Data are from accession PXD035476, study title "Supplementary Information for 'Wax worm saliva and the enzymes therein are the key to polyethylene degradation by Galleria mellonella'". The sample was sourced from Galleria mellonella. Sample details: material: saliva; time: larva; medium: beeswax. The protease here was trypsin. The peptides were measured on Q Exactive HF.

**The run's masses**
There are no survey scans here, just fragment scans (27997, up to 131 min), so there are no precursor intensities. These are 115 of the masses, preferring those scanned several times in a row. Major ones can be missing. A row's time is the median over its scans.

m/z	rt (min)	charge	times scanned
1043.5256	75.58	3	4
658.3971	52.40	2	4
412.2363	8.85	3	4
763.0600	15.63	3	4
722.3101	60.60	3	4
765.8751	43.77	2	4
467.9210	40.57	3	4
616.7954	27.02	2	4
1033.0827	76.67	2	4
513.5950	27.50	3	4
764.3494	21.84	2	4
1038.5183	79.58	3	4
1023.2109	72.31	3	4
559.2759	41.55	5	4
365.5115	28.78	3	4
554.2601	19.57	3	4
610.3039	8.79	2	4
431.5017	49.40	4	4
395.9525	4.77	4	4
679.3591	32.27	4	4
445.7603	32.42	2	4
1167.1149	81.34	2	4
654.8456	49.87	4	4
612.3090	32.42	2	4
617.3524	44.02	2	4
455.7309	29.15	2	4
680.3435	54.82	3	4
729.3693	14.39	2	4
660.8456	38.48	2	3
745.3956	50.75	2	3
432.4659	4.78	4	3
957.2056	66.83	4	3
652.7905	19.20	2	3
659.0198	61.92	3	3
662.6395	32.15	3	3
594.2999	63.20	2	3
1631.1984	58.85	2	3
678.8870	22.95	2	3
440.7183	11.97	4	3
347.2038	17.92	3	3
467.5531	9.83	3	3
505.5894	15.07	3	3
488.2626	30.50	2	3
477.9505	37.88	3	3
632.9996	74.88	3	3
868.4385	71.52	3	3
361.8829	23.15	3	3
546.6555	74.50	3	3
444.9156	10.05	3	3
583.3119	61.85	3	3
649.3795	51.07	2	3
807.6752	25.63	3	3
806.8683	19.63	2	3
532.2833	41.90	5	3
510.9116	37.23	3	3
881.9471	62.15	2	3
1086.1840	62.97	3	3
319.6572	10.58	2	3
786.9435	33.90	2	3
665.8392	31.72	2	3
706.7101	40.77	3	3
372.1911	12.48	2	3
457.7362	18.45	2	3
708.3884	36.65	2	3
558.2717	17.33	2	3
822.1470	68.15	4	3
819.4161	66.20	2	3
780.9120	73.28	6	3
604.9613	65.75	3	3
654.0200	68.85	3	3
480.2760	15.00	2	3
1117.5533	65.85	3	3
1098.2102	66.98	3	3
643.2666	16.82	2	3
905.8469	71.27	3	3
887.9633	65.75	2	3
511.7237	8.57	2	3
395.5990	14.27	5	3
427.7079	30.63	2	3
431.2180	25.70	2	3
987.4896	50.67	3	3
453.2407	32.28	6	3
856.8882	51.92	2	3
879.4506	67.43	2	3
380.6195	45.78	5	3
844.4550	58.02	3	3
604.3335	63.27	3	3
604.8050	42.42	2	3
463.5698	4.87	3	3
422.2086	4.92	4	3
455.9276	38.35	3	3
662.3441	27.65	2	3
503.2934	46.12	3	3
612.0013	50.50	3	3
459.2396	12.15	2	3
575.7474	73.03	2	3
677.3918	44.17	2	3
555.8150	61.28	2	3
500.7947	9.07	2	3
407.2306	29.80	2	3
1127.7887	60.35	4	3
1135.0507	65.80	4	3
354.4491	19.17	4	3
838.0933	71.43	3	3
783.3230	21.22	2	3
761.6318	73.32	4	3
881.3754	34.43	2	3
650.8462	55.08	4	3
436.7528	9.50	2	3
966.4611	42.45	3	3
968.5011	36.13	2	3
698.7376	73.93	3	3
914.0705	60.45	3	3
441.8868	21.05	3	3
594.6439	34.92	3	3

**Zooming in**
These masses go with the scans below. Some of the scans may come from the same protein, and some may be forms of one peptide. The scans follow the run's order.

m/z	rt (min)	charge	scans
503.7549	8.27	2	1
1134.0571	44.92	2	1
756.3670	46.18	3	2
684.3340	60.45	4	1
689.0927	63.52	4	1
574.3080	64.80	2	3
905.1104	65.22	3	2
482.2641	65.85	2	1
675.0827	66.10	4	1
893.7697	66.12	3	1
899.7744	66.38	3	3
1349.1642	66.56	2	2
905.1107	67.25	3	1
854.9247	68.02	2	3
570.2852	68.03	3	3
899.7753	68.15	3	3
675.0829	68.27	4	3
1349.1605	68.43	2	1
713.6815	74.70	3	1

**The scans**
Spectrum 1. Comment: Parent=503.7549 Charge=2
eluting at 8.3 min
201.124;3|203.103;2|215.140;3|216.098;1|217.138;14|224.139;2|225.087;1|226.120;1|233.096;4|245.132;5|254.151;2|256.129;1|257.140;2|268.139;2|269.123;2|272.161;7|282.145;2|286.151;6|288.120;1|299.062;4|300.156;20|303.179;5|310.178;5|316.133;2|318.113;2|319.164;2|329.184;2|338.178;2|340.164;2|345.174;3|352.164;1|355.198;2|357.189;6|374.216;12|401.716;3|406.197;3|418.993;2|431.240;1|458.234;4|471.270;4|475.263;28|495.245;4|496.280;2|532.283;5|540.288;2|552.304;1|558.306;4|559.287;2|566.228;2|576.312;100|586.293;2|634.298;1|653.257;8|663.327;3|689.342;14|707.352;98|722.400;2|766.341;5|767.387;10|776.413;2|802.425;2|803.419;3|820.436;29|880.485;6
Call: GEIMTTAQR 99%
Ions assigned: 576.312 [y5], 707.352 [y6], 820.436 [y7], 475.263 [y4], 300.156 [b3], 217.138 [IM-CO internal], 689.342 [y6-H2O], 374.216 [y3], 272.161 [a3], 286.151 [y2-NH3], 357.189 [y3-NH3], 245.132 [IM internal], 303.179 [y2], 558.306 [y5-H2O], 495.245 [precursor-NH3 2+], 233.096 [MT internal], 458.234 [y4-NH3], 345.174 [y6-H2O 2+], 401.716 [y7-H2O 2+], 559.287 [y5-NH3], 802.425 [y7-H2O], 203.103 [TT internal], 282.145 [b3-H2O]

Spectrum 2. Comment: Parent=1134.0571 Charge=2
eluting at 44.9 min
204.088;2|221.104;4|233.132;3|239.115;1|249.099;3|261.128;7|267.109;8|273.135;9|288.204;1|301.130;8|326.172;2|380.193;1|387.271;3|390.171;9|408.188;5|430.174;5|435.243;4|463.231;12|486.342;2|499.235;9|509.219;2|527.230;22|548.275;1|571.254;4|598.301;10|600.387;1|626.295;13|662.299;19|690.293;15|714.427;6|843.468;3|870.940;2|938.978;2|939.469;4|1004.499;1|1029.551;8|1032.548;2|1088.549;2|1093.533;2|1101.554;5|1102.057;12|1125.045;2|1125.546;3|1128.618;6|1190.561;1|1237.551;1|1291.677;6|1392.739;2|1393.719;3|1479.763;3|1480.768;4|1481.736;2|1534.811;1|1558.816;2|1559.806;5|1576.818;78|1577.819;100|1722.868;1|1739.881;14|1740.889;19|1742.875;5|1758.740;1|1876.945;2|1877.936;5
Call: M(+15.99)LEHYPSTYVWENNVVIR picked at isotope +1 99%
Ions assigned: 1577.819 [y13 13C], 1576.818 [y13], 527.230 [b4], 1740.889 [y14 13C], 662.299 [a5], 690.293 [b5], 1739.881 [y14], 626.295 [b5-CH4SO], 463.231 [b4-CH4SO], 1102.057 [precursor-CH4SO 2+ 13C], 499.235 [a4], 390.171 [b3], 273.135 [HY-CO internal], 1029.551 [y8], 301.130 [HY internal], 267.109 [EH internal], 261.128 [b2], 714.427 [y6], 1291.677 [y10], 1128.618 [y9], 430.174 [EHY internal], 1559.806 [y13-H2O 13C], 1101.554 [precursor-CH4SO 2+], 1877.936 [y15 13C], 1480.768 [y12 13C], 843.468 [y7], 233.132 [a2], 1479.763 [y12], 249.099 [EH-H2O internal], 387.271 [y3], 1125.546 [precursor-NH3 2+ 13C], 938.978 [y15 2+], 1558.816 [y13-H2O], 1392.739 [y11], 326.172 [b3-CH4SO], 1876.945 [y15], 509.219 [b4-H2O], 486.342 [y4], 1125.045 [precursor-NH3 2+], 288.204 [y2], 1722.868 [y14-NH3], 600.387 [y5], 1237.551 [b10], 380.193 [LEH internal], 239.115 [EH-CO internal], 548.275 [PSTYV internal]

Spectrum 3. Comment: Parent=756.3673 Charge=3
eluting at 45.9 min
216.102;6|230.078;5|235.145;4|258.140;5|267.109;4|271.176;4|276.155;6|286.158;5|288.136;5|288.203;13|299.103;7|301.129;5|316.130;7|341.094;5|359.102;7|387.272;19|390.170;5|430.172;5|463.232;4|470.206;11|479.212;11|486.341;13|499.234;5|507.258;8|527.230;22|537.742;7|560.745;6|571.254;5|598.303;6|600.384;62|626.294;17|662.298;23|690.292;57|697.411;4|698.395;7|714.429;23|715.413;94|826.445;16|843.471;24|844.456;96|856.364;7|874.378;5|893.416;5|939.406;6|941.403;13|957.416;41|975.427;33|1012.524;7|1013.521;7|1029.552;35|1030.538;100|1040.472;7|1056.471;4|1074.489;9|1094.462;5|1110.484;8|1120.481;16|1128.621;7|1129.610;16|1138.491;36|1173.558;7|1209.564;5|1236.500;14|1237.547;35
Call: M(+15.99)LEHYPSTYVWEN(+0.98)NVVIR 95%
Ions assigned: 1030.538 [y8], 844.456 [y7], 715.413 [y6], 600.384 [y5], 690.292 [b5], 957.416 [b8-H2O], 1138.491 [b9], 975.427 [b8], 662.298 [a5], 527.230 [b4], 387.272 [y3], 626.294 [b5-CH4SO], 1120.481 [b9-H2O], 1129.610 [y9], 826.445 [y7-H2O], 288.203 [y2], 486.341 [y4], 479.212 [b8-H2O 2+], 1074.489 [b9-CH4SO], 507.258 [y8-NH3 2+], 856.364 [b7-H2O], 1173.558 [b10-CH4SO], 1013.521 [y8-H2O 13C], 1012.524 [y8-H2O], 316.130 [WE internal], 560.745 [b9-H2O 2+], 301.129 [HY internal], 390.170 [b3], 230.078 [N(+0.98)N internal], 499.234 [a4], 286.158 [VW internal], 430.172 [EHY internal], 874.378 [b7], 288.136 [WE-CO internal], 267.109 [EH internal], 463.232 [b4-CH4SO], 271.176 [y2-NH3]

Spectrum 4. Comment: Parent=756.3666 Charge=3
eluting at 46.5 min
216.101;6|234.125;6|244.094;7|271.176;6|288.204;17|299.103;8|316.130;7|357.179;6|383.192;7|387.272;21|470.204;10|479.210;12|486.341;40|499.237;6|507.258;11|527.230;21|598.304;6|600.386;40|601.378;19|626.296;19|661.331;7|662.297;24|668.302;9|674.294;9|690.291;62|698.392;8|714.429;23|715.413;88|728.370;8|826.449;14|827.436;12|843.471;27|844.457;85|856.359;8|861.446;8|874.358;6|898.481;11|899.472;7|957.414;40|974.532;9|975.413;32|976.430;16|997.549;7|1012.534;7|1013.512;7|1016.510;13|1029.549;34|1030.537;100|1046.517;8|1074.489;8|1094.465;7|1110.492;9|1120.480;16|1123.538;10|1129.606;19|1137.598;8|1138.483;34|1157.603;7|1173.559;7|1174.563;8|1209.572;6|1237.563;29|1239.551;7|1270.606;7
Same precursor as scan 3. The peaks in common include scan 3's y2, y3, y4, y5, y6, y7, y8 and y9.
Call: M(+15.99)LEHYPSTYVWEN(+0.98)NVVIR 55%; M(+15.99)LEHYPSTYVWENN(+0.98)VVIR 40%
Ions assigned under the best match: 1030.537 [y8], 715.413 [y6], 844.457 [y7], 690.291 [b5], 957.414 [b8-H2O], 600.386 [y5], 486.341 [y4], 1138.483 [b9], 1237.563 [b10], 662.297 [a5], 387.272 [y3], 527.230 [b4], 626.296 [b5-CH4SO], 1129.606 [y9], 288.204 [y2], 1120.480 [b9-H2O], 826.449 [y7-H2O], 827.436 [y7-NH3], 479.210 [b8-H2O 2+], 507.258 [y8-NH3 2+], 1110.492 [a9], 1074.489 [b9-CH4SO], 856.359 [b7-H2O], 698.392 [y6-NH3], 1174.563 [b10-CH4SO 13C], 1013.512 [y8-NH3], 1012.534 [y8-H2O], 316.130 [WE internal], 1173.559 [b10-CH4SO], 499.237 [a4], 271.176 [y2-NH3], 1209.572 [a10]

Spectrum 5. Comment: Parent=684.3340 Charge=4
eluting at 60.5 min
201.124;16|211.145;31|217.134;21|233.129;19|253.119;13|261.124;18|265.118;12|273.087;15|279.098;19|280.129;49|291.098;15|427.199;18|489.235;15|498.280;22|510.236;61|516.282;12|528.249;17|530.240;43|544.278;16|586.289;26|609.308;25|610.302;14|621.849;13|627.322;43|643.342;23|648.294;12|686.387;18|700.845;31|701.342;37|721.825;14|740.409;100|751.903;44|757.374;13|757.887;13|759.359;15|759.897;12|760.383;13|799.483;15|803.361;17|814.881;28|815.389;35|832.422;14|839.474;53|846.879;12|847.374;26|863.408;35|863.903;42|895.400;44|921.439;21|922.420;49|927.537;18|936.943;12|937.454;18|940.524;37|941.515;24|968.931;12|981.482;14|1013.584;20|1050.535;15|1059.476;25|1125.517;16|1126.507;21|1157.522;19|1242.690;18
Call: IPPIYDVFPSYFHNGEIM(+15.99)TTAQR plus a sodium ion in place of a proton (+21.982 Da), site not determined 40%; none of these 60%
Ions assigned: 895.400 [y15 2+], 863.903 [y15-CH4SO 2+ 13C], 815.389 [y14-CH4SO 2+ 13C], 863.408 [y15-CH4SO 2+], 211.145 [b2], 814.881 [y14-CH4SO 2+], 1157.522 [y19 2+], 803.361 [y13 2+], 1125.517 [y19-CH4SO 2+], 721.825 [y12 2+], 846.879 [y14 2+], 968.931 [y16 2+], 648.294 [y11 2+], 936.943 [y16-CH4SO 2+]

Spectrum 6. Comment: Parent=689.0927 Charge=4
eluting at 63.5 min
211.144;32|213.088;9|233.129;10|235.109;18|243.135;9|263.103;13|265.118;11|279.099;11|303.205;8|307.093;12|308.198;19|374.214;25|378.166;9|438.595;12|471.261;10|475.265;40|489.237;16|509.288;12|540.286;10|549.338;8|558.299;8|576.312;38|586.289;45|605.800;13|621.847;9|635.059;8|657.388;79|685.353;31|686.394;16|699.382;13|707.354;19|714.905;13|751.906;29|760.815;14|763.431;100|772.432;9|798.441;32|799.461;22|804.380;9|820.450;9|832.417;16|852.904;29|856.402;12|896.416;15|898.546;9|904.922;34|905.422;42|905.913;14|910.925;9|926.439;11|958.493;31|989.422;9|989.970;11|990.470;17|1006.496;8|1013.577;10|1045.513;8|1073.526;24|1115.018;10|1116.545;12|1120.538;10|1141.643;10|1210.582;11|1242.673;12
Compared with scan 1, this peptide measures about 1746.85 Da heavier. Shared peaks include scan 1's y3, y4, y5, y6 and y7.
Call: IPPIYDVFPSYFH(+57.02)NGEIMTTAQR 65%; IPPIYDVFPSYFHNGE(+57.02)IMTTAQR 5%; none of these 30%
Ions assigned under the best match: 586.289 [PPIYD internal], 905.422 [y15 2+ 13C], 475.265 [y4], 576.312 [y5], 904.922 [y15 2+], 798.441 [b7], 211.144 [b2], 685.353 [PPIYDV internal], 374.214 [y3], 308.198 [b3], 707.354 [y6], 489.237 [PIYD internal], 896.416 [y15-NH3 2+], 699.382 [b6], 856.402 [y14 2+], 471.261 [PPIY internal], 1120.538 [y10], 820.450 [y7], 378.166 [YDV internal], 804.380 [y13-NH3 2+], 1006.496 [y9], 558.299 [y5-H2O]

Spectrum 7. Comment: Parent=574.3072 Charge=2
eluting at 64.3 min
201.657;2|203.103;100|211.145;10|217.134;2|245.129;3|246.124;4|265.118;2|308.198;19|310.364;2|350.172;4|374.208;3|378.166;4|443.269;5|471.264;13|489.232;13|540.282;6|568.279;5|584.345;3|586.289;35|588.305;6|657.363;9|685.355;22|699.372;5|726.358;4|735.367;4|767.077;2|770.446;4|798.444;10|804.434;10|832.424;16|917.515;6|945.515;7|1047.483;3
Call: IPPIYDVFPS 99%
Ions assigned: 203.103 [y2], 586.289 [PPIYD internal], 685.355 [PPIYDV internal], 308.198 [b3], 471.264 [PPIY internal], 798.444 [b7], 211.145 [b2], 945.515 [b8], 917.515 [a8], 588.305 [PIYDV internal], 699.372 [b6], 770.446 [a7], 378.166 [YDV internal], 350.172 [y3], 584.345 [b5], 245.129 [FP internal], 374.208 [PIY internal], 217.134 [FP-CO internal]

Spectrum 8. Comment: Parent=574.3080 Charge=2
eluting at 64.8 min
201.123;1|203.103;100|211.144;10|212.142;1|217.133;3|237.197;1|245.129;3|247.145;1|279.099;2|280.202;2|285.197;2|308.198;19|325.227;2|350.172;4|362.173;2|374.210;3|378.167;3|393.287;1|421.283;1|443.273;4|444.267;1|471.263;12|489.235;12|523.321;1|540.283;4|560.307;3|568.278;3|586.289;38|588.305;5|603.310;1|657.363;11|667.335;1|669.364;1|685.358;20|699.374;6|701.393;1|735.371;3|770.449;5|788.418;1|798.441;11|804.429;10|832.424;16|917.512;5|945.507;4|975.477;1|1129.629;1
Same precursor as scan 7. Recurring here: that scan's b2, b3, b6, b7, b8, y2 and y3.
Call: IPPIYDVFPS 99%
Ions assigned: 203.103 [y2], 586.289 [PPIYD internal], 685.358 [PPIYDV internal], 308.198 [b3], 489.235 [PIYD internal], 471.263 [PPIY internal], 798.441 [b7], 211.144 [b2], 699.374 [b6], 917.512 [a8], 588.305 [PIYDV internal], 770.449 [a7], 945.507 [b8], 350.172 [y3], 378.167 [YDV internal], 735.371 [PIYDVF internal], 245.129 [FP internal], 374.210 [PIY internal], 217.133 [FP-CO internal], 280.202 [a3], 279.099 [YD internal], 362.173 [DVF internal], 421.283 [b4], 247.145 [VF internal], 393.287 [a4]

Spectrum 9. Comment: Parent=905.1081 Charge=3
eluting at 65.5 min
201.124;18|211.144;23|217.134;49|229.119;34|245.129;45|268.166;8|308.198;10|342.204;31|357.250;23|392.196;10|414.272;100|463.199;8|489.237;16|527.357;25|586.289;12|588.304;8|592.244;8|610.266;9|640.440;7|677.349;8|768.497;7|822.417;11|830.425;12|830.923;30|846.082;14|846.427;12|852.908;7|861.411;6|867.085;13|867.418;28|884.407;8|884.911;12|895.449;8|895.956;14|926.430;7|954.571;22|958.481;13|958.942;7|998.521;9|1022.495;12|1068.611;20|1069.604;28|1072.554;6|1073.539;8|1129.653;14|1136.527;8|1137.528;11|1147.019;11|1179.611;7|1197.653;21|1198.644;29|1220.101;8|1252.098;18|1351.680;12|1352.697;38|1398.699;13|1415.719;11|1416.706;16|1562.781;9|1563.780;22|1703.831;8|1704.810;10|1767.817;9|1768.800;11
Relative to scan 8, the neutral mass is about 1565.70 Da heavier. Shared peaks include scan 8's b2 and b3. Shifted by that mass: scan 8's y2 to 1768.800 (y15 here).
Call: IPPIYDVFPSYFHN(+0.98)GEIM(+15.99)TTAQR 65%; none of these 35%
Ions assigned: 867.418 [y22 3+], 211.144 [b2], 1252.098 [y21 2+], 1022.495 [y9], 884.911 [y15 2+], 1137.528 [y10], 1147.019 [y19 2+], 1768.800 [y15], 1704.810 [y15-CH4SO], 308.198 [b3], 852.908 [y15-CH4SO 2+]

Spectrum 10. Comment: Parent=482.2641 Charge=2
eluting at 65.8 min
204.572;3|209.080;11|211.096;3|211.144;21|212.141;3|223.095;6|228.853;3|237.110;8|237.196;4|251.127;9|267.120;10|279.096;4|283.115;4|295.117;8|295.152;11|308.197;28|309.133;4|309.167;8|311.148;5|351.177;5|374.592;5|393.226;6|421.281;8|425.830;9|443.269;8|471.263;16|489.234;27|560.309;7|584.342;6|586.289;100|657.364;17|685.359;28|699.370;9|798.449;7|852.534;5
Against scan 7, the neutral mass is about 184.09 Da lighter. The peaks in common include that scan's b2, b3, b5, b6 and b7.
Call: IPPIYDVF 98%
Ions assigned: 308.197 [b3], 211.144 [b2], 699.370 [b6], 421.281 [b4], 798.449 [b7], 584.342 [b5]

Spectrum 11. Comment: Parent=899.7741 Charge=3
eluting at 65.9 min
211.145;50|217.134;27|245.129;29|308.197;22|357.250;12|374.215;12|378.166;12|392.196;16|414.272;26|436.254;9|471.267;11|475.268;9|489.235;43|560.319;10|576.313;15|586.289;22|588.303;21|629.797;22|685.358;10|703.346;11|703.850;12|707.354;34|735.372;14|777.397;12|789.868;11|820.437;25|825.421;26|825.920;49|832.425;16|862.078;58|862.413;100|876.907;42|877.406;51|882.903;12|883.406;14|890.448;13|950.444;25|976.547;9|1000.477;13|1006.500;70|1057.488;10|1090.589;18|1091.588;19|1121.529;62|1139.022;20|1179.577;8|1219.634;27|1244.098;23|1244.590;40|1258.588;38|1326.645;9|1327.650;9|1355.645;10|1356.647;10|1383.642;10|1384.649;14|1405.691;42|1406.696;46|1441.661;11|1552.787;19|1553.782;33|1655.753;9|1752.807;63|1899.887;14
Compared with scan 8, the neutral mass is about 1549.70 Da heavier. Shared peaks include scan 8's b2 and b3. Moved by the same mass: that scan's y2 to 1752.807 (y15 here), y3 to 1899.887 (y16 here).
Call: IPPIYDVFPSYFHN(+0.98)GEIMTTAQR 99%
Ions assigned: 862.413 [y22 3+ 13C], 1006.500 [y9], 1752.807 [y15], 1121.529 [y10], 862.078 [y22 3+], 877.406 [y15 2+ 13C], 211.145 [b2], 489.235 [PIYD internal], 876.907 [y15 2+], 1244.590 [y21 2+ 13C], 1258.588 [y11], 707.354 [y6], 820.437 [y7], 950.444 [y16 2+], 1244.098 [y21 2+], 629.797 [y11 2+], 586.289 [PPIYD internal], 308.197 [b3], 588.303 [PIYDV internal], 1139.022 [y19 2+], 576.313 [y5], 1899.887 [y16], 735.372 [PIYDVF internal], 374.215 [y3], 378.166 [YDV internal], 685.358 [PPIYDV internal], 1057.488 [y18 2+], 1655.753 [y14], 475.268 [y4]

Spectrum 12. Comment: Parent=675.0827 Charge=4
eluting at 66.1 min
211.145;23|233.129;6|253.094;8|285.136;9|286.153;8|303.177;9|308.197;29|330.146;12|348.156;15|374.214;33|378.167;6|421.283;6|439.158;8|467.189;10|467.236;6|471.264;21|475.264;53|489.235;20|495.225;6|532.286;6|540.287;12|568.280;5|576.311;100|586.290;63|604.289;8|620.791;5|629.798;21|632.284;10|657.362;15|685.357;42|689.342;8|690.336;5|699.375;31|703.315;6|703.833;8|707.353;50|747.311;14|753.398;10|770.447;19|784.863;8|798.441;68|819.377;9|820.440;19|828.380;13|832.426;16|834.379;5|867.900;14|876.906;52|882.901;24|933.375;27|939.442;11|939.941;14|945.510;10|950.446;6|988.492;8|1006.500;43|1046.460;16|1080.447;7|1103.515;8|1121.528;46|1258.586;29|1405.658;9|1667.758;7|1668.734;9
The same neutral mass as scan 11, at another charge and at about the same time. Recurring here: that scan's y6, y7, y9, y10, y11, y11 2+, y15 2+ and y16 2+.
Call: IPPIYDVFPSYFHN(+0.98)GEIMTTAQR 99%
Ions assigned: 576.311 [y5], 798.441 [b7], 586.290 [PPIYD internal], 475.264 [y4], 876.906 [y15 2+], 707.353 [y6], 1121.528 [y10], 1006.500 [y9], 685.357 [PPIYDV internal], 374.214 [y3], 699.375 [b6], 1258.586 [y11], 308.197 [b3], 211.145 [b2], 471.264 [PPIY internal], 629.798 [y11 2+], 489.235 [PIYD internal], 820.440 [y7], 770.447 [a7], 348.156 [PSY internal], 867.900 [y15-H2O 2+], 939.941 [b16 2+ 13C], 747.311 [PSYFHN(+0.98) internal], 828.380 [y14 2+], 330.146 [PSY-H2O internal], 939.442 [b16 2+], 945.510 [b8], 632.284 [PSYFH internal], 1405.658 [y12], 303.177 [y2], 285.136 [FH internal], 819.377 [y14-H2O 2+], 439.158 [HN(+0.98)GE internal], 1103.515 [y10-H2O], 784.863 [y13 2+], 286.153 [y2-NH3], 253.094 [HN(+0.98) internal], 689.342 [y6-H2O], 988.492 [y9-H2O], 950.446 [y16 2+], 495.225 [FPSY internal], 421.283 [b4], 378.167 [YDV internal], 620.791 [y11-H2O 2+]

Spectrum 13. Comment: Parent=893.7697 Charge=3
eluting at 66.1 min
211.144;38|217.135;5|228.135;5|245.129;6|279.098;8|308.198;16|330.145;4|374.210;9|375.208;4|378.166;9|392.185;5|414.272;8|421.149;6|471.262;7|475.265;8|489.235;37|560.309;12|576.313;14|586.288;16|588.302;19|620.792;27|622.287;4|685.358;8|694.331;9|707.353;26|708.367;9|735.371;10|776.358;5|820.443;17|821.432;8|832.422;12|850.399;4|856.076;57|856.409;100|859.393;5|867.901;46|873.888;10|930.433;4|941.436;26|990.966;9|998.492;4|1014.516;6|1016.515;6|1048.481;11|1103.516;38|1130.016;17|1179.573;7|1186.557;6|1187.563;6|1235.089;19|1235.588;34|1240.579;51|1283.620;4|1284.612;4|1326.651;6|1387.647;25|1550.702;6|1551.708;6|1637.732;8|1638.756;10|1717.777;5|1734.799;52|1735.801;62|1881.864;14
Compared with scan 11, the neutral mass is about 18.01 Da lighter. Shared peaks include that scan's b2, b3, y4, y5, y6 and y7. Moved by the same mass, divided by the ion's charge: scan 11's y10 to 1103.516, y11 to 1240.579, y11 2+ to 620.792, y14 to 1637.732, y15 to 1734.799.
Call: IPPIYDVFPSYFHN(-17.03)GEIMTTAQR 70%; none of these 30%
Ions assigned: 856.409 [y22 3+ 13C], 1735.801 [y15 13C], 856.076 [y22 3+], 1734.799 [y15], 1240.579 [y11], 867.901 [y15 2+], 211.144 [b2], 1103.516 [y10], 489.235 [PIYD internal], 1235.588 [y21 2+ 13C], 620.792 [y11 2+], 707.353 [y6], 941.436 [y16 2+], 1387.647 [y12], 1235.089 [y21 2+], 588.302 [PIYDV internal], 820.443 [y7], 1130.016 [y19 2+], 308.198 [b3], 586.288 [PPIYD internal], 1881.864 [y16], 576.313 [y5], 1048.481 [y18 2+], 735.371 [PIYDVF internal], 374.210 [PIY internal], 378.166 [YDV internal], 990.966 [y17 2+], 694.331 [y12 2+], 685.358 [PPIYDV internal], 475.265 [y4], 1637.732 [y14], 279.098 [YD internal], 471.262 [PPIY internal], 1551.708 [y13 13C], 421.149 [HN(-17.03)GE internal], 1550.702 [y13], 245.129 [FP internal], 1186.557 [y20 2+], 859.393 [y15-NH3 2+], 1717.777 [y15-NH3], 392.185 [IYD internal], 217.135 [FP-CO internal], 1283.620 [y22 2+], 930.433 [b16 2+]

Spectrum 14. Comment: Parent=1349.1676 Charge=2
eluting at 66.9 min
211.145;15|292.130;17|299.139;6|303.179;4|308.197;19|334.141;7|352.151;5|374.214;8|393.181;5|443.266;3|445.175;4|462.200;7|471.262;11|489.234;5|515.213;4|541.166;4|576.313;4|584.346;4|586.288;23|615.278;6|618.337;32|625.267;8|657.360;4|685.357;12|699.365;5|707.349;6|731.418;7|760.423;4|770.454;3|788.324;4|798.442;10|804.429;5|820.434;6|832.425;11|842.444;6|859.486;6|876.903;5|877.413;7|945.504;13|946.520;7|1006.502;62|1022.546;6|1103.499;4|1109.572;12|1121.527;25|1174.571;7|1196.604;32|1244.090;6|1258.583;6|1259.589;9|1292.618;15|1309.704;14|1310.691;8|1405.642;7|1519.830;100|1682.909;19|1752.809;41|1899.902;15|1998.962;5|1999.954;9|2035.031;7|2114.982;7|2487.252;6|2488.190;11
Same neutral mass as scan 12, in a different charge state. Shared peaks include scan 12's y5, y6, y7, y9, y10, y11, y12 and y15 2+.
Call: IPPIYDVFPSYFHN(+0.98)GEIMTTAQR 90%
Ions assigned: 1006.502 [y9], 1752.809 [y15], 1121.527 [y10], 586.288 [PPIYD internal], 308.197 [b3], 1292.618 [y22 2+], 211.145 [b2], 1899.902 [y16], 945.504 [b8], 685.357 [PPIYDV internal], 471.262 [PPIY internal], 798.442 [b7], 1259.589 [y11 13C], 1999.954 [y17 13C], 374.214 [y3], 1405.642 [y12], 1258.583 [y11], 707.349 [y6], 1244.090 [y21 2+], 820.434 [y7], 876.903 [y15 2+], 489.234 [PIYD internal], 1998.962 [y17], 699.365 [b6], 1103.499 [y10-H2O], 303.179 [y2], 576.313 [y5], 584.346 [b5]

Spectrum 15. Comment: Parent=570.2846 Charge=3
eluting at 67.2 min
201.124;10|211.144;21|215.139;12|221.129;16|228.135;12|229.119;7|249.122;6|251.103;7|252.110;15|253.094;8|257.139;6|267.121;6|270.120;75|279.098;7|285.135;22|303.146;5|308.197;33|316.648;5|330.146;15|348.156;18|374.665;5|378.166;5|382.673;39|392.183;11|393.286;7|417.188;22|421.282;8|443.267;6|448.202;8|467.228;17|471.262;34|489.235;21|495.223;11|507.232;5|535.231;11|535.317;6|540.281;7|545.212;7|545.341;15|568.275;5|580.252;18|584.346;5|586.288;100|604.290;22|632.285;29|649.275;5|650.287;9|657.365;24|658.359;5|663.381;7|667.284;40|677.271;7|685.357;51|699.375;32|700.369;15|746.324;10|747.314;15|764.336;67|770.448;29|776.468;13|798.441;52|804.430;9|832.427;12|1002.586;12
Against scan 8, this peptide measures about 561.23 Da heavier. Recurring here: scan 8's b2, b3, b4, b6 and b7. Shifted by that mass: that scan's y2 to 764.336 (y6 here).
Call: IPPIYDVFPSYFHN 99%
Ions assigned: 586.288 [PPIYD internal], 270.120 [y2], 764.336 [y6], 798.441 [b7], 685.357 [PPIYDV internal], 667.284 [y5], 382.673 [y6 2+], 471.262 [PPIY internal], 308.197 [b3], 699.375 [b6], 632.285 [PSYFH internal], 770.448 [a7], 417.188 [y3], 211.144 [b2], 489.235 [PIYD internal], 348.156 [PSY internal], 580.252 [y4], 330.146 [PSY-H2O internal], 252.110 [y2-H2O], 747.314 [y6-NH3], 495.223 [FPSY internal], 392.183 [IYD internal], 535.231 [SYFH internal], 746.324 [y6-H2O], 253.094 [y2-NH3], 421.282 [b4], 448.202 [YFH internal], 393.286 [a4], 649.275 [y5-H2O], 584.346 [b5], 378.166 [YDV internal]

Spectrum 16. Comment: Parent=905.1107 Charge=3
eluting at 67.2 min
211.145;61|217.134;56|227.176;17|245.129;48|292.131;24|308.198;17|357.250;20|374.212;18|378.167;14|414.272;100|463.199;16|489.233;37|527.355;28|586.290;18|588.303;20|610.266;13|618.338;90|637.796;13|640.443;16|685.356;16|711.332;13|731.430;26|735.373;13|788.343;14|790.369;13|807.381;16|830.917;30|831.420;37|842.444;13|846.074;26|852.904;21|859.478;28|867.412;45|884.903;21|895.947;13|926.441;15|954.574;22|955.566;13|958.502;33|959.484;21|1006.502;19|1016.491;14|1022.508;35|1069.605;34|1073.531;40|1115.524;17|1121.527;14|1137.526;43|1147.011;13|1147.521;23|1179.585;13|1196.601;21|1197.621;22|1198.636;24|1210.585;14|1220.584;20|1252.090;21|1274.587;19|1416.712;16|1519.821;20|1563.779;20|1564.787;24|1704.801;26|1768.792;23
Relative to scan 14, the neutral mass is about 15.99 Da heavier. Shared peaks include that scan's b2, b3 and y3. Shifted by that mass, divided by the ion's charge: that scan's y9 to 1022.508, y10 to 1137.526, y11 to 1274.587, y15 to 1768.792, y15 2+ to 884.903.
Call: IPPIYDVFPSYFHN(+0.98)GEIM(+15.99)TTAQR 90%
Ions assigned: 211.145 [b2], 867.412 [y22 3+], 1137.526 [y10], 1073.531 [y10-CH4SO], 1022.508 [y9], 958.502 [y9-CH4SO], 1704.801 [y15-CH4SO], 1768.792 [y15], 1147.521 [y19 2+ 13C], 884.903 [y15 2+], 1252.090 [y21 2+], 852.904 [y15-CH4SO 2+], 1274.587 [y11], 374.212 [y3], 308.198 [b3], 1210.585 [y11-CH4SO], 1147.011 [y19 2+], 637.796 [y11 2+], 711.332 [y12 2+]

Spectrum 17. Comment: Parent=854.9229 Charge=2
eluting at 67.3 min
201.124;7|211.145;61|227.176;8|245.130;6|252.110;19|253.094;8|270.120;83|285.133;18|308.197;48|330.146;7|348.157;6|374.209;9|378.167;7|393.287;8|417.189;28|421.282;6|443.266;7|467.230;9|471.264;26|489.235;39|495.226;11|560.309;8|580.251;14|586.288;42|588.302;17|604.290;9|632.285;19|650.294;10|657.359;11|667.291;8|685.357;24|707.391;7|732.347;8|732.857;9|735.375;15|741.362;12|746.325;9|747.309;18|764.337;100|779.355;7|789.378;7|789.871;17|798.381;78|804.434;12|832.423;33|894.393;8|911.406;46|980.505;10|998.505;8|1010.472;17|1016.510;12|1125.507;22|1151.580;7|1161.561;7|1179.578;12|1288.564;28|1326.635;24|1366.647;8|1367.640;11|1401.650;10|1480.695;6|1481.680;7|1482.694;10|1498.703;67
Same neutral mass as scan 15, at another charge and at about the same time. The peaks in common include scan 15's b2, b3, b4, y2, y3, y4, y5 and y6.
Call: IPPIYDVFPSYFHN 99%
Ions assigned: 764.337 [y6], 270.120 [y2], 798.381 [y13 2+], 1498.703 [y12], 211.145 [b2], 308.197 [b3], 911.406 [y7], 586.288 [PPIYD internal], 489.235 [PIYD internal], 417.189 [y3], 1288.564 [y10], 471.264 [PPIY internal], 685.357 [PPIYDV internal], 1125.507 [y9], 632.285 [PSYFH internal], 252.110 [y2-H2O], 285.133 [FH internal], 747.309 [y6-NH3], 789.871 [y13-NH3 2+], 588.302 [PIYDV internal], 1010.472 [y8], 735.375 [PIYDVF internal], 580.251 [y4], 495.226 [FPSY internal], 1482.694 [y12-NH3 13C], 1401.650 [y11], 374.209 [PIY internal], 746.325 [y6-H2O], 253.094 [y2-NH3], 667.291 [y5], 393.287 [a4], 789.378 [y13-H2O 2+], 1481.680 [y12-NH3], 330.146 [PSY-H2O internal], 378.167 [YDV internal], 1480.695 [y12-H2O], 245.130 [FP internal], 348.157 [PSY internal], 421.282 [b4]

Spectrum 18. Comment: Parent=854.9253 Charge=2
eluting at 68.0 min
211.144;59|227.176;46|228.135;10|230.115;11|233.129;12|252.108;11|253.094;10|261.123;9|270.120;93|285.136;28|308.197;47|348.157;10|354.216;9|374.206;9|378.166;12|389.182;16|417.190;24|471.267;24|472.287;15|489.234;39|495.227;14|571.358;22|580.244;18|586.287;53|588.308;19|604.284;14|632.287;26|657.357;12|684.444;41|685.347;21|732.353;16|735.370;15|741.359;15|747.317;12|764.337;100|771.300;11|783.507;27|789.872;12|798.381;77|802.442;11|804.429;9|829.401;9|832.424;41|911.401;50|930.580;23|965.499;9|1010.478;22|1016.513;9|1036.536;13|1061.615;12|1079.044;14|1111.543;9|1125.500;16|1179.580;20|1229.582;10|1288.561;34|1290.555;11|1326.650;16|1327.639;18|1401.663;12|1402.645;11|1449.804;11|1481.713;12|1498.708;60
Same neutral mass as scan 15, at another charge. The peaks in common include that scan's b2, b3, y2, y3, y4 and y6.
Call: IPPIYDVFPSYFHN 99%
Ions assigned: 764.337 [y6], 270.120 [y2], 798.381 [y13 2+], 1498.708 [y12], 211.144 [b2], 586.287 [PPIYD internal], 911.401 [y7], 308.197 [b3], 489.234 [PIYD internal], 1288.561 [y10], 285.136 [FH internal], 632.287 [PSYFH internal], 417.190 [y3], 1010.478 [y8], 588.308 [PIYDV internal], 580.244 [y4], 1125.500 [y9], 735.370 [PIYDVF internal], 495.227 [FPSY internal], 747.317 [y6-NH3], 1401.663 [y11], 789.872 [y13-NH3 2+], 378.166 [YDV internal], 252.108 [y2-H2O], 253.094 [y2-NH3], 348.157 [PSY internal], 374.206 [PIY internal]

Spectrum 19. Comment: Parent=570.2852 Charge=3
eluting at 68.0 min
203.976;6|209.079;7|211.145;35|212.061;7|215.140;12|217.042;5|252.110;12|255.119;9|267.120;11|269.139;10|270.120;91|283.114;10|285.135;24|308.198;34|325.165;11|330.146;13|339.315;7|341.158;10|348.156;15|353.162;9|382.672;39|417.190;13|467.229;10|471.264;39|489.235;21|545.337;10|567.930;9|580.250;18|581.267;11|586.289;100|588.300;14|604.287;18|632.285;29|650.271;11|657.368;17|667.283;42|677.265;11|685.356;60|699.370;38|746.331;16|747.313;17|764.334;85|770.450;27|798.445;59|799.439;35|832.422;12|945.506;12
The same precursor as scan 15. Shared peaks include scan 15's b6, b7, y2, y3, y4, y5, y6 and y6 2+.
Call: IPPIYDVFPSYFHN 99%
Ions assigned: 586.289 [PPIYD internal], 270.120 [y2], 764.334 [y6], 685.356 [PPIYDV internal], 798.445 [b7], 667.283 [y5], 382.672 [y6 2+], 699.370 [b6], 211.145 [b2], 308.198 [b3], 632.285 [PSYFH internal], 770.450 [a7], 285.135 [FH internal], 489.235 [PIYD internal], 580.250 [y4], 747.313 [y6-NH3], 746.331 [y6-H2O], 348.156 [PSY internal], 588.300 [PIYDV internal], 330.146 [PSY-H2O internal], 417.190 [y3], 252.110 [y2-H2O], 945.506 [b8]

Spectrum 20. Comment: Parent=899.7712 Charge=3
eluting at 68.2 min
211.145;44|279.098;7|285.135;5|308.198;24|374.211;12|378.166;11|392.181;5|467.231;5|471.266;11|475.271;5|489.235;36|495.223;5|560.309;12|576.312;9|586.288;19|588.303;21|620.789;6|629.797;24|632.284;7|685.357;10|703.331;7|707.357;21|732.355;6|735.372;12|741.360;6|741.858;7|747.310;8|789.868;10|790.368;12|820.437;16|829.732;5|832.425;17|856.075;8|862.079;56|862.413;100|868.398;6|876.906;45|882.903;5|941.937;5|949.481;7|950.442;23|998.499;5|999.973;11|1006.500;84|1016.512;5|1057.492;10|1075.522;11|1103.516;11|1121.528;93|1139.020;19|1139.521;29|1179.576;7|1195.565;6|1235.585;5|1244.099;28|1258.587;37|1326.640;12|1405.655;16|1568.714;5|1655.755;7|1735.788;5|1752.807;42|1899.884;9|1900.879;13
Same precursor as scan 11, but 2 min later. The peaks in common include scan 11's y15, y15 2+, y16, y16 2+, y18 2+, y19 2+, y21 2+ and y22 3+.
Call: IPPIYDVFPSYFHN(+0.98)GEIMTTAQR 99%
Ions assigned: 862.413 [y22 3+ 13C], 1121.528 [y10], 1006.500 [y9], 862.079 [y22 3+], 876.906 [y15 2+], 211.145 [b2], 1752.807 [y15], 1258.587 [y11], 489.235 [PIYD internal], 1139.521 [y19 2+ 13C], 1244.099 [y21 2+], 308.198 [b3], 629.797 [y11 2+], 950.442 [y16 2+], 588.303 [PIYDV internal], 707.357 [y6], 586.288 [PPIYD internal], 1139.020 [y19 2+], 820.437 [y7], 1405.655 [y12], 1900.879 [y16 13C], 735.372 [PIYDVF internal], 374.211 [PIY internal], 999.973 [y17 2+], 1103.516 [y10-H2O], 378.166 [YDV internal], 685.357 [PPIYDV internal], 1057.492 [y18 2+], 576.312 [y5], 1899.884 [y16], 747.310 [PSYFHN(+0.98) internal], 632.284 [PSYFH internal], 279.098 [YD internal], 949.481 [y8], 703.331 [y12 2+], 1655.755 [y14], 1195.565 [y20 2+], 868.398 [y15-NH3 2+], 620.789 [y11-H2O 2+], 1235.585 [y21-NH3 2+], 1735.788 [y15-NH3], 285.135 [FH internal], 495.223 [FPSY internal], 829.732 [y21 3+], 392.181 [IYD internal], 1568.714 [y13]

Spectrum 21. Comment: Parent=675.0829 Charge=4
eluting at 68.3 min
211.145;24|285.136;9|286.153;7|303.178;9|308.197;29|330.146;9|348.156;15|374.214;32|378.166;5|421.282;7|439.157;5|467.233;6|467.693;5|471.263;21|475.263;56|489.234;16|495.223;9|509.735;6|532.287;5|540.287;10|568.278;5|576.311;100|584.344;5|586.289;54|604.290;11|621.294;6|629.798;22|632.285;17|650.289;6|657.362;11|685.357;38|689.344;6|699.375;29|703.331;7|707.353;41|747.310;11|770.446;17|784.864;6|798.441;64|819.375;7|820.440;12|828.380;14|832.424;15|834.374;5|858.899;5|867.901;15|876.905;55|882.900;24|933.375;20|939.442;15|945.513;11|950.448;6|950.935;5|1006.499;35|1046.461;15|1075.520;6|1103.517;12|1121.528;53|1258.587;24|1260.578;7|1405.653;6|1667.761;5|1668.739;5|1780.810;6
The same precursor as scan 12, but 2 min later. Recurring here: scan 12's y10, y11, y11 2+, y12, y13 2+, y14 2+, y15 2+ and y16 2+.
Call: IPPIYDVFPSYFHN(+0.98)GEIMTTAQR 99%
Ions assigned: 576.311 [y5], 798.441 [b7], 475.263 [y4], 876.905 [y15 2+], 586.289 [PPIYD internal], 1121.528 [y10], 707.353 [y6], 685.357 [PPIYDV internal], 1006.499 [y9], 374.214 [y3], 308.197 [b3], 699.375 [b6], 1258.587 [y11], 211.145 [b2], 629.798 [y11 2+], 471.263 [PPIY internal], 632.285 [PSYFH internal], 770.446 [a7], 489.234 [PIYD internal], 939.442 [b16 2+], 867.901 [y15-H2O 2+], 348.156 [PSY internal], 828.380 [y14 2+], 1103.517 [y10-H2O], 820.440 [y7], 945.513 [b8], 747.310 [PSYFHN(+0.98) internal], 303.178 [y2], 495.223 [FPSY internal], 330.146 [PSY-H2O internal], 285.136 [FH internal], 819.375 [y14-H2O 2+], 703.331 [y12 2+], 421.282 [b4], 286.153 [y2-NH3], 784.864 [y13 2+], 689.344 [y6-H2O], 1405.653 [y12], 950.448 [y16 2+], 378.166 [YDV internal], 584.344 [b5], 439.157 [HN(+0.98)GE internal]

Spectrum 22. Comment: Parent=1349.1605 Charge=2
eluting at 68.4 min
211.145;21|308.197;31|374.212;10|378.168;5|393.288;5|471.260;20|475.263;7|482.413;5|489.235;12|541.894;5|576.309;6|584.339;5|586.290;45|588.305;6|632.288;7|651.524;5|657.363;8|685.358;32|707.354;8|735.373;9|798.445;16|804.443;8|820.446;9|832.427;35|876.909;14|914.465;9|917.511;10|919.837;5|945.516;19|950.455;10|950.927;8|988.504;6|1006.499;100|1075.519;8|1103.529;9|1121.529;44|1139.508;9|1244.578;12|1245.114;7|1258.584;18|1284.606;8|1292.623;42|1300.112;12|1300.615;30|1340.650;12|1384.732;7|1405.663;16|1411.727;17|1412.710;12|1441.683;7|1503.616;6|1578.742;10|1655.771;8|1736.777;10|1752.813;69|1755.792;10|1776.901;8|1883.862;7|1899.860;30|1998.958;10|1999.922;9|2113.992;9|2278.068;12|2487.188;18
Same neutral mass as scan 21, in a different charge state and at about the same time. The peaks in common include scan 21's y6, y7, y9, y10, y11, y12, y15 2+ and y16 2+.
Call: IPPIYDVFPSYFHN(+0.98)GEIMTTAQR 99%
Ions assigned: 1006.499 [y9], 1752.813 [y15], 586.290 [PPIYD internal], 1121.529 [y10], 1292.623 [y22 2+], 685.358 [PPIYDV internal], 308.197 [b3], 1899.860 [y16], 211.145 [b2], 471.260 [PPIY internal], 945.516 [b8], 2487.188 [y21], 1258.584 [y11], 1405.663 [y12], 798.445 [b7], 876.909 [y15 2+], 1340.650 [precursor-NH3 2+], 489.235 [PIYD internal], 1998.958 [y17], 950.455 [y16 2+], 374.212 [y3], 2113.992 [y18], 820.446 [y7], 1103.529 [y10-H2O], 735.373 [PIYDVF internal], 1655.771 [y14], 707.354 [y6], 475.263 [y4], 632.288 [PSYFH internal], 988.504 [y9-H2O], 576.309 [y5], 588.305 [PIYDV internal], 584.339 [b5], 378.168 [YDV internal]

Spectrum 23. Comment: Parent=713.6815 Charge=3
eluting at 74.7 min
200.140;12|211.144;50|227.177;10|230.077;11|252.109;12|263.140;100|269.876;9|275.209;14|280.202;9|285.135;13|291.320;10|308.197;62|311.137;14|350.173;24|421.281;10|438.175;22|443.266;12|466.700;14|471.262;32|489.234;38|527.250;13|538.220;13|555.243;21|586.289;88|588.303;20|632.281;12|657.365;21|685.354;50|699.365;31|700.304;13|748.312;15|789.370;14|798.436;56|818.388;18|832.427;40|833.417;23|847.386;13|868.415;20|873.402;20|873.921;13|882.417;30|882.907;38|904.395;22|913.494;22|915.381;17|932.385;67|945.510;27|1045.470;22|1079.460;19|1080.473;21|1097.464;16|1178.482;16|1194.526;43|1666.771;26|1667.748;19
Relative to scan 18, the neutral mass is about 430.19 Da heavier. Shared peaks include that scan's b2 and b3. Shifted by that mass: scan 18's y2 to 700.304 (y6 here), y3 to 847.386 (y7 here), y6 to 1194.526 (y10 here).
Call: IPPIYDVFPSYFHNGEIM 99%
Ions assigned: 263.140 [y2], 586.289 [PPIYD internal], 308.197 [b3], 798.436 [b7], 211.144 [b2], 685.354 [PPIYDV internal], 1194.526 [y10], 489.234 [PIYD internal], 471.262 [PPIY internal], 699.365 [b6], 945.510 [b8], 438.175 [HNGE internal], 588.303 [PIYDV internal], 1079.460 [y9-H2O], 1097.464 [y9], 700.304 [y6], 847.386 [y7], 632.281 [PSYFH internal], 421.281 [b4], 280.202 [a3]

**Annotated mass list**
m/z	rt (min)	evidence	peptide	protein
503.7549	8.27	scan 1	GEIMTTAQR	Acidic juvenile hormone-suppressible protein 1 (A0ABM3N002)
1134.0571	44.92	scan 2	M(+15.99)LEHYPSTYVWENNVVIR picked at isotope +1	Acidic juvenile hormone-suppressible protein 1 (A0ABM3N002)
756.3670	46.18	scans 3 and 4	M(+15.99)LEHYPSTYVWEN(+0.98)NVVIR	Acidic juvenile hormone-suppressible protein 1 (A0ABM3N002)
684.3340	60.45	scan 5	IPPIYDVFPSYFHNGEIM(+15.99)TTAQR plus a sodium ion in place of a proton (+21.982 Da), site not determined (only a guess)	Acidic juvenile hormone-suppressible protein 1 (A0ABM3N002), if the peptide is right
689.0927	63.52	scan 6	IPPIYDVFPSYFH(+57.02)NGEIMTTAQR (uncertain)	Acidic juvenile hormone-suppressible protein 1 (A0ABM3N002), if the peptide is right
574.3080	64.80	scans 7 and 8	IPPIYDVFPS	Acidic juvenile hormone-suppressible protein 1 (A0ABM3N002)
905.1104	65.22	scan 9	IPPIYDVFPSYFHN(+0.98)GEIM(+15.99)TTAQR (uncertain)	Acidic juvenile hormone-suppressible protein 1 (A0ABM3N002), if the peptide is right
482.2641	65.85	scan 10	IPPIYDVF	Acidic juvenile hormone-suppressible protein 1 (A0ABM3N002)
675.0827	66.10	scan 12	IPPIYDVFPSYFHN(+0.98)GEIMTTAQR	Acidic juvenile hormone-suppressible protein 1 (A0ABM3N002)
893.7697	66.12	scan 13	IPPIYDVFPSYFHN(-17.03)GEIMTTAQR (uncertain)	Acidic juvenile hormone-suppressible protein 1 (A0ABM3N002), if the peptide is right
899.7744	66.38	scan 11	IPPIYDVFPSYFHN(+0.98)GEIMTTAQR	Acidic juvenile hormone-suppressible protein 1 (A0ABM3N002)
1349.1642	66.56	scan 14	IPPIYDVFPSYFHN(+0.98)GEIMTTAQR	Acidic juvenile hormone-suppressible protein 1 (A0ABM3N002)
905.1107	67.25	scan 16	IPPIYDVFPSYFHN(+0.98)GEIM(+15.99)TTAQR	Acidic juvenile hormone-suppressible protein 1 (A0ABM3N002)
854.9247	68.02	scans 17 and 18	IPPIYDVFPSYFHN	Acidic juvenile hormone-suppressible protein 1 (A0ABM3N002)
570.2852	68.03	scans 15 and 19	IPPIYDVFPSYFHN	Acidic juvenile hormone-suppressible protein 1 (A0ABM3N002)
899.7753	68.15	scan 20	IPPIYDVFPSYFHN(+0.98)GEIMTTAQR	Acidic juvenile hormone-suppressible protein 1 (A0ABM3N002)
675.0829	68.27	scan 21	IPPIYDVFPSYFHN(+0.98)GEIMTTAQR	Acidic juvenile hormone-suppressible protein 1 (A0ABM3N002)
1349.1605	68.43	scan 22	IPPIYDVFPSYFHN(+0.98)GEIMTTAQR	Acidic juvenile hormone-suppressible protein 1 (A0ABM3N002)
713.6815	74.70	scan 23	IPPIYDVFPSYFHNGEIM	Acidic juvenile hormone-suppressible protein 1 (A0ABM3N002)

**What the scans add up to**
- Scans 1, 2, 3, 4, 7, 8, 10, 11, 12, 14, 15, 16, 17, 18, 19, 20, 21, 22 and 23: 7 peptides of Acidic juvenile hormone-suppressible protein 1 (LOC113516266, A0ABM3N002). These scans cover residues 158-180 and 188-205 of its 706 residues. Scans 5, 6, 9 and 13 may belong here too.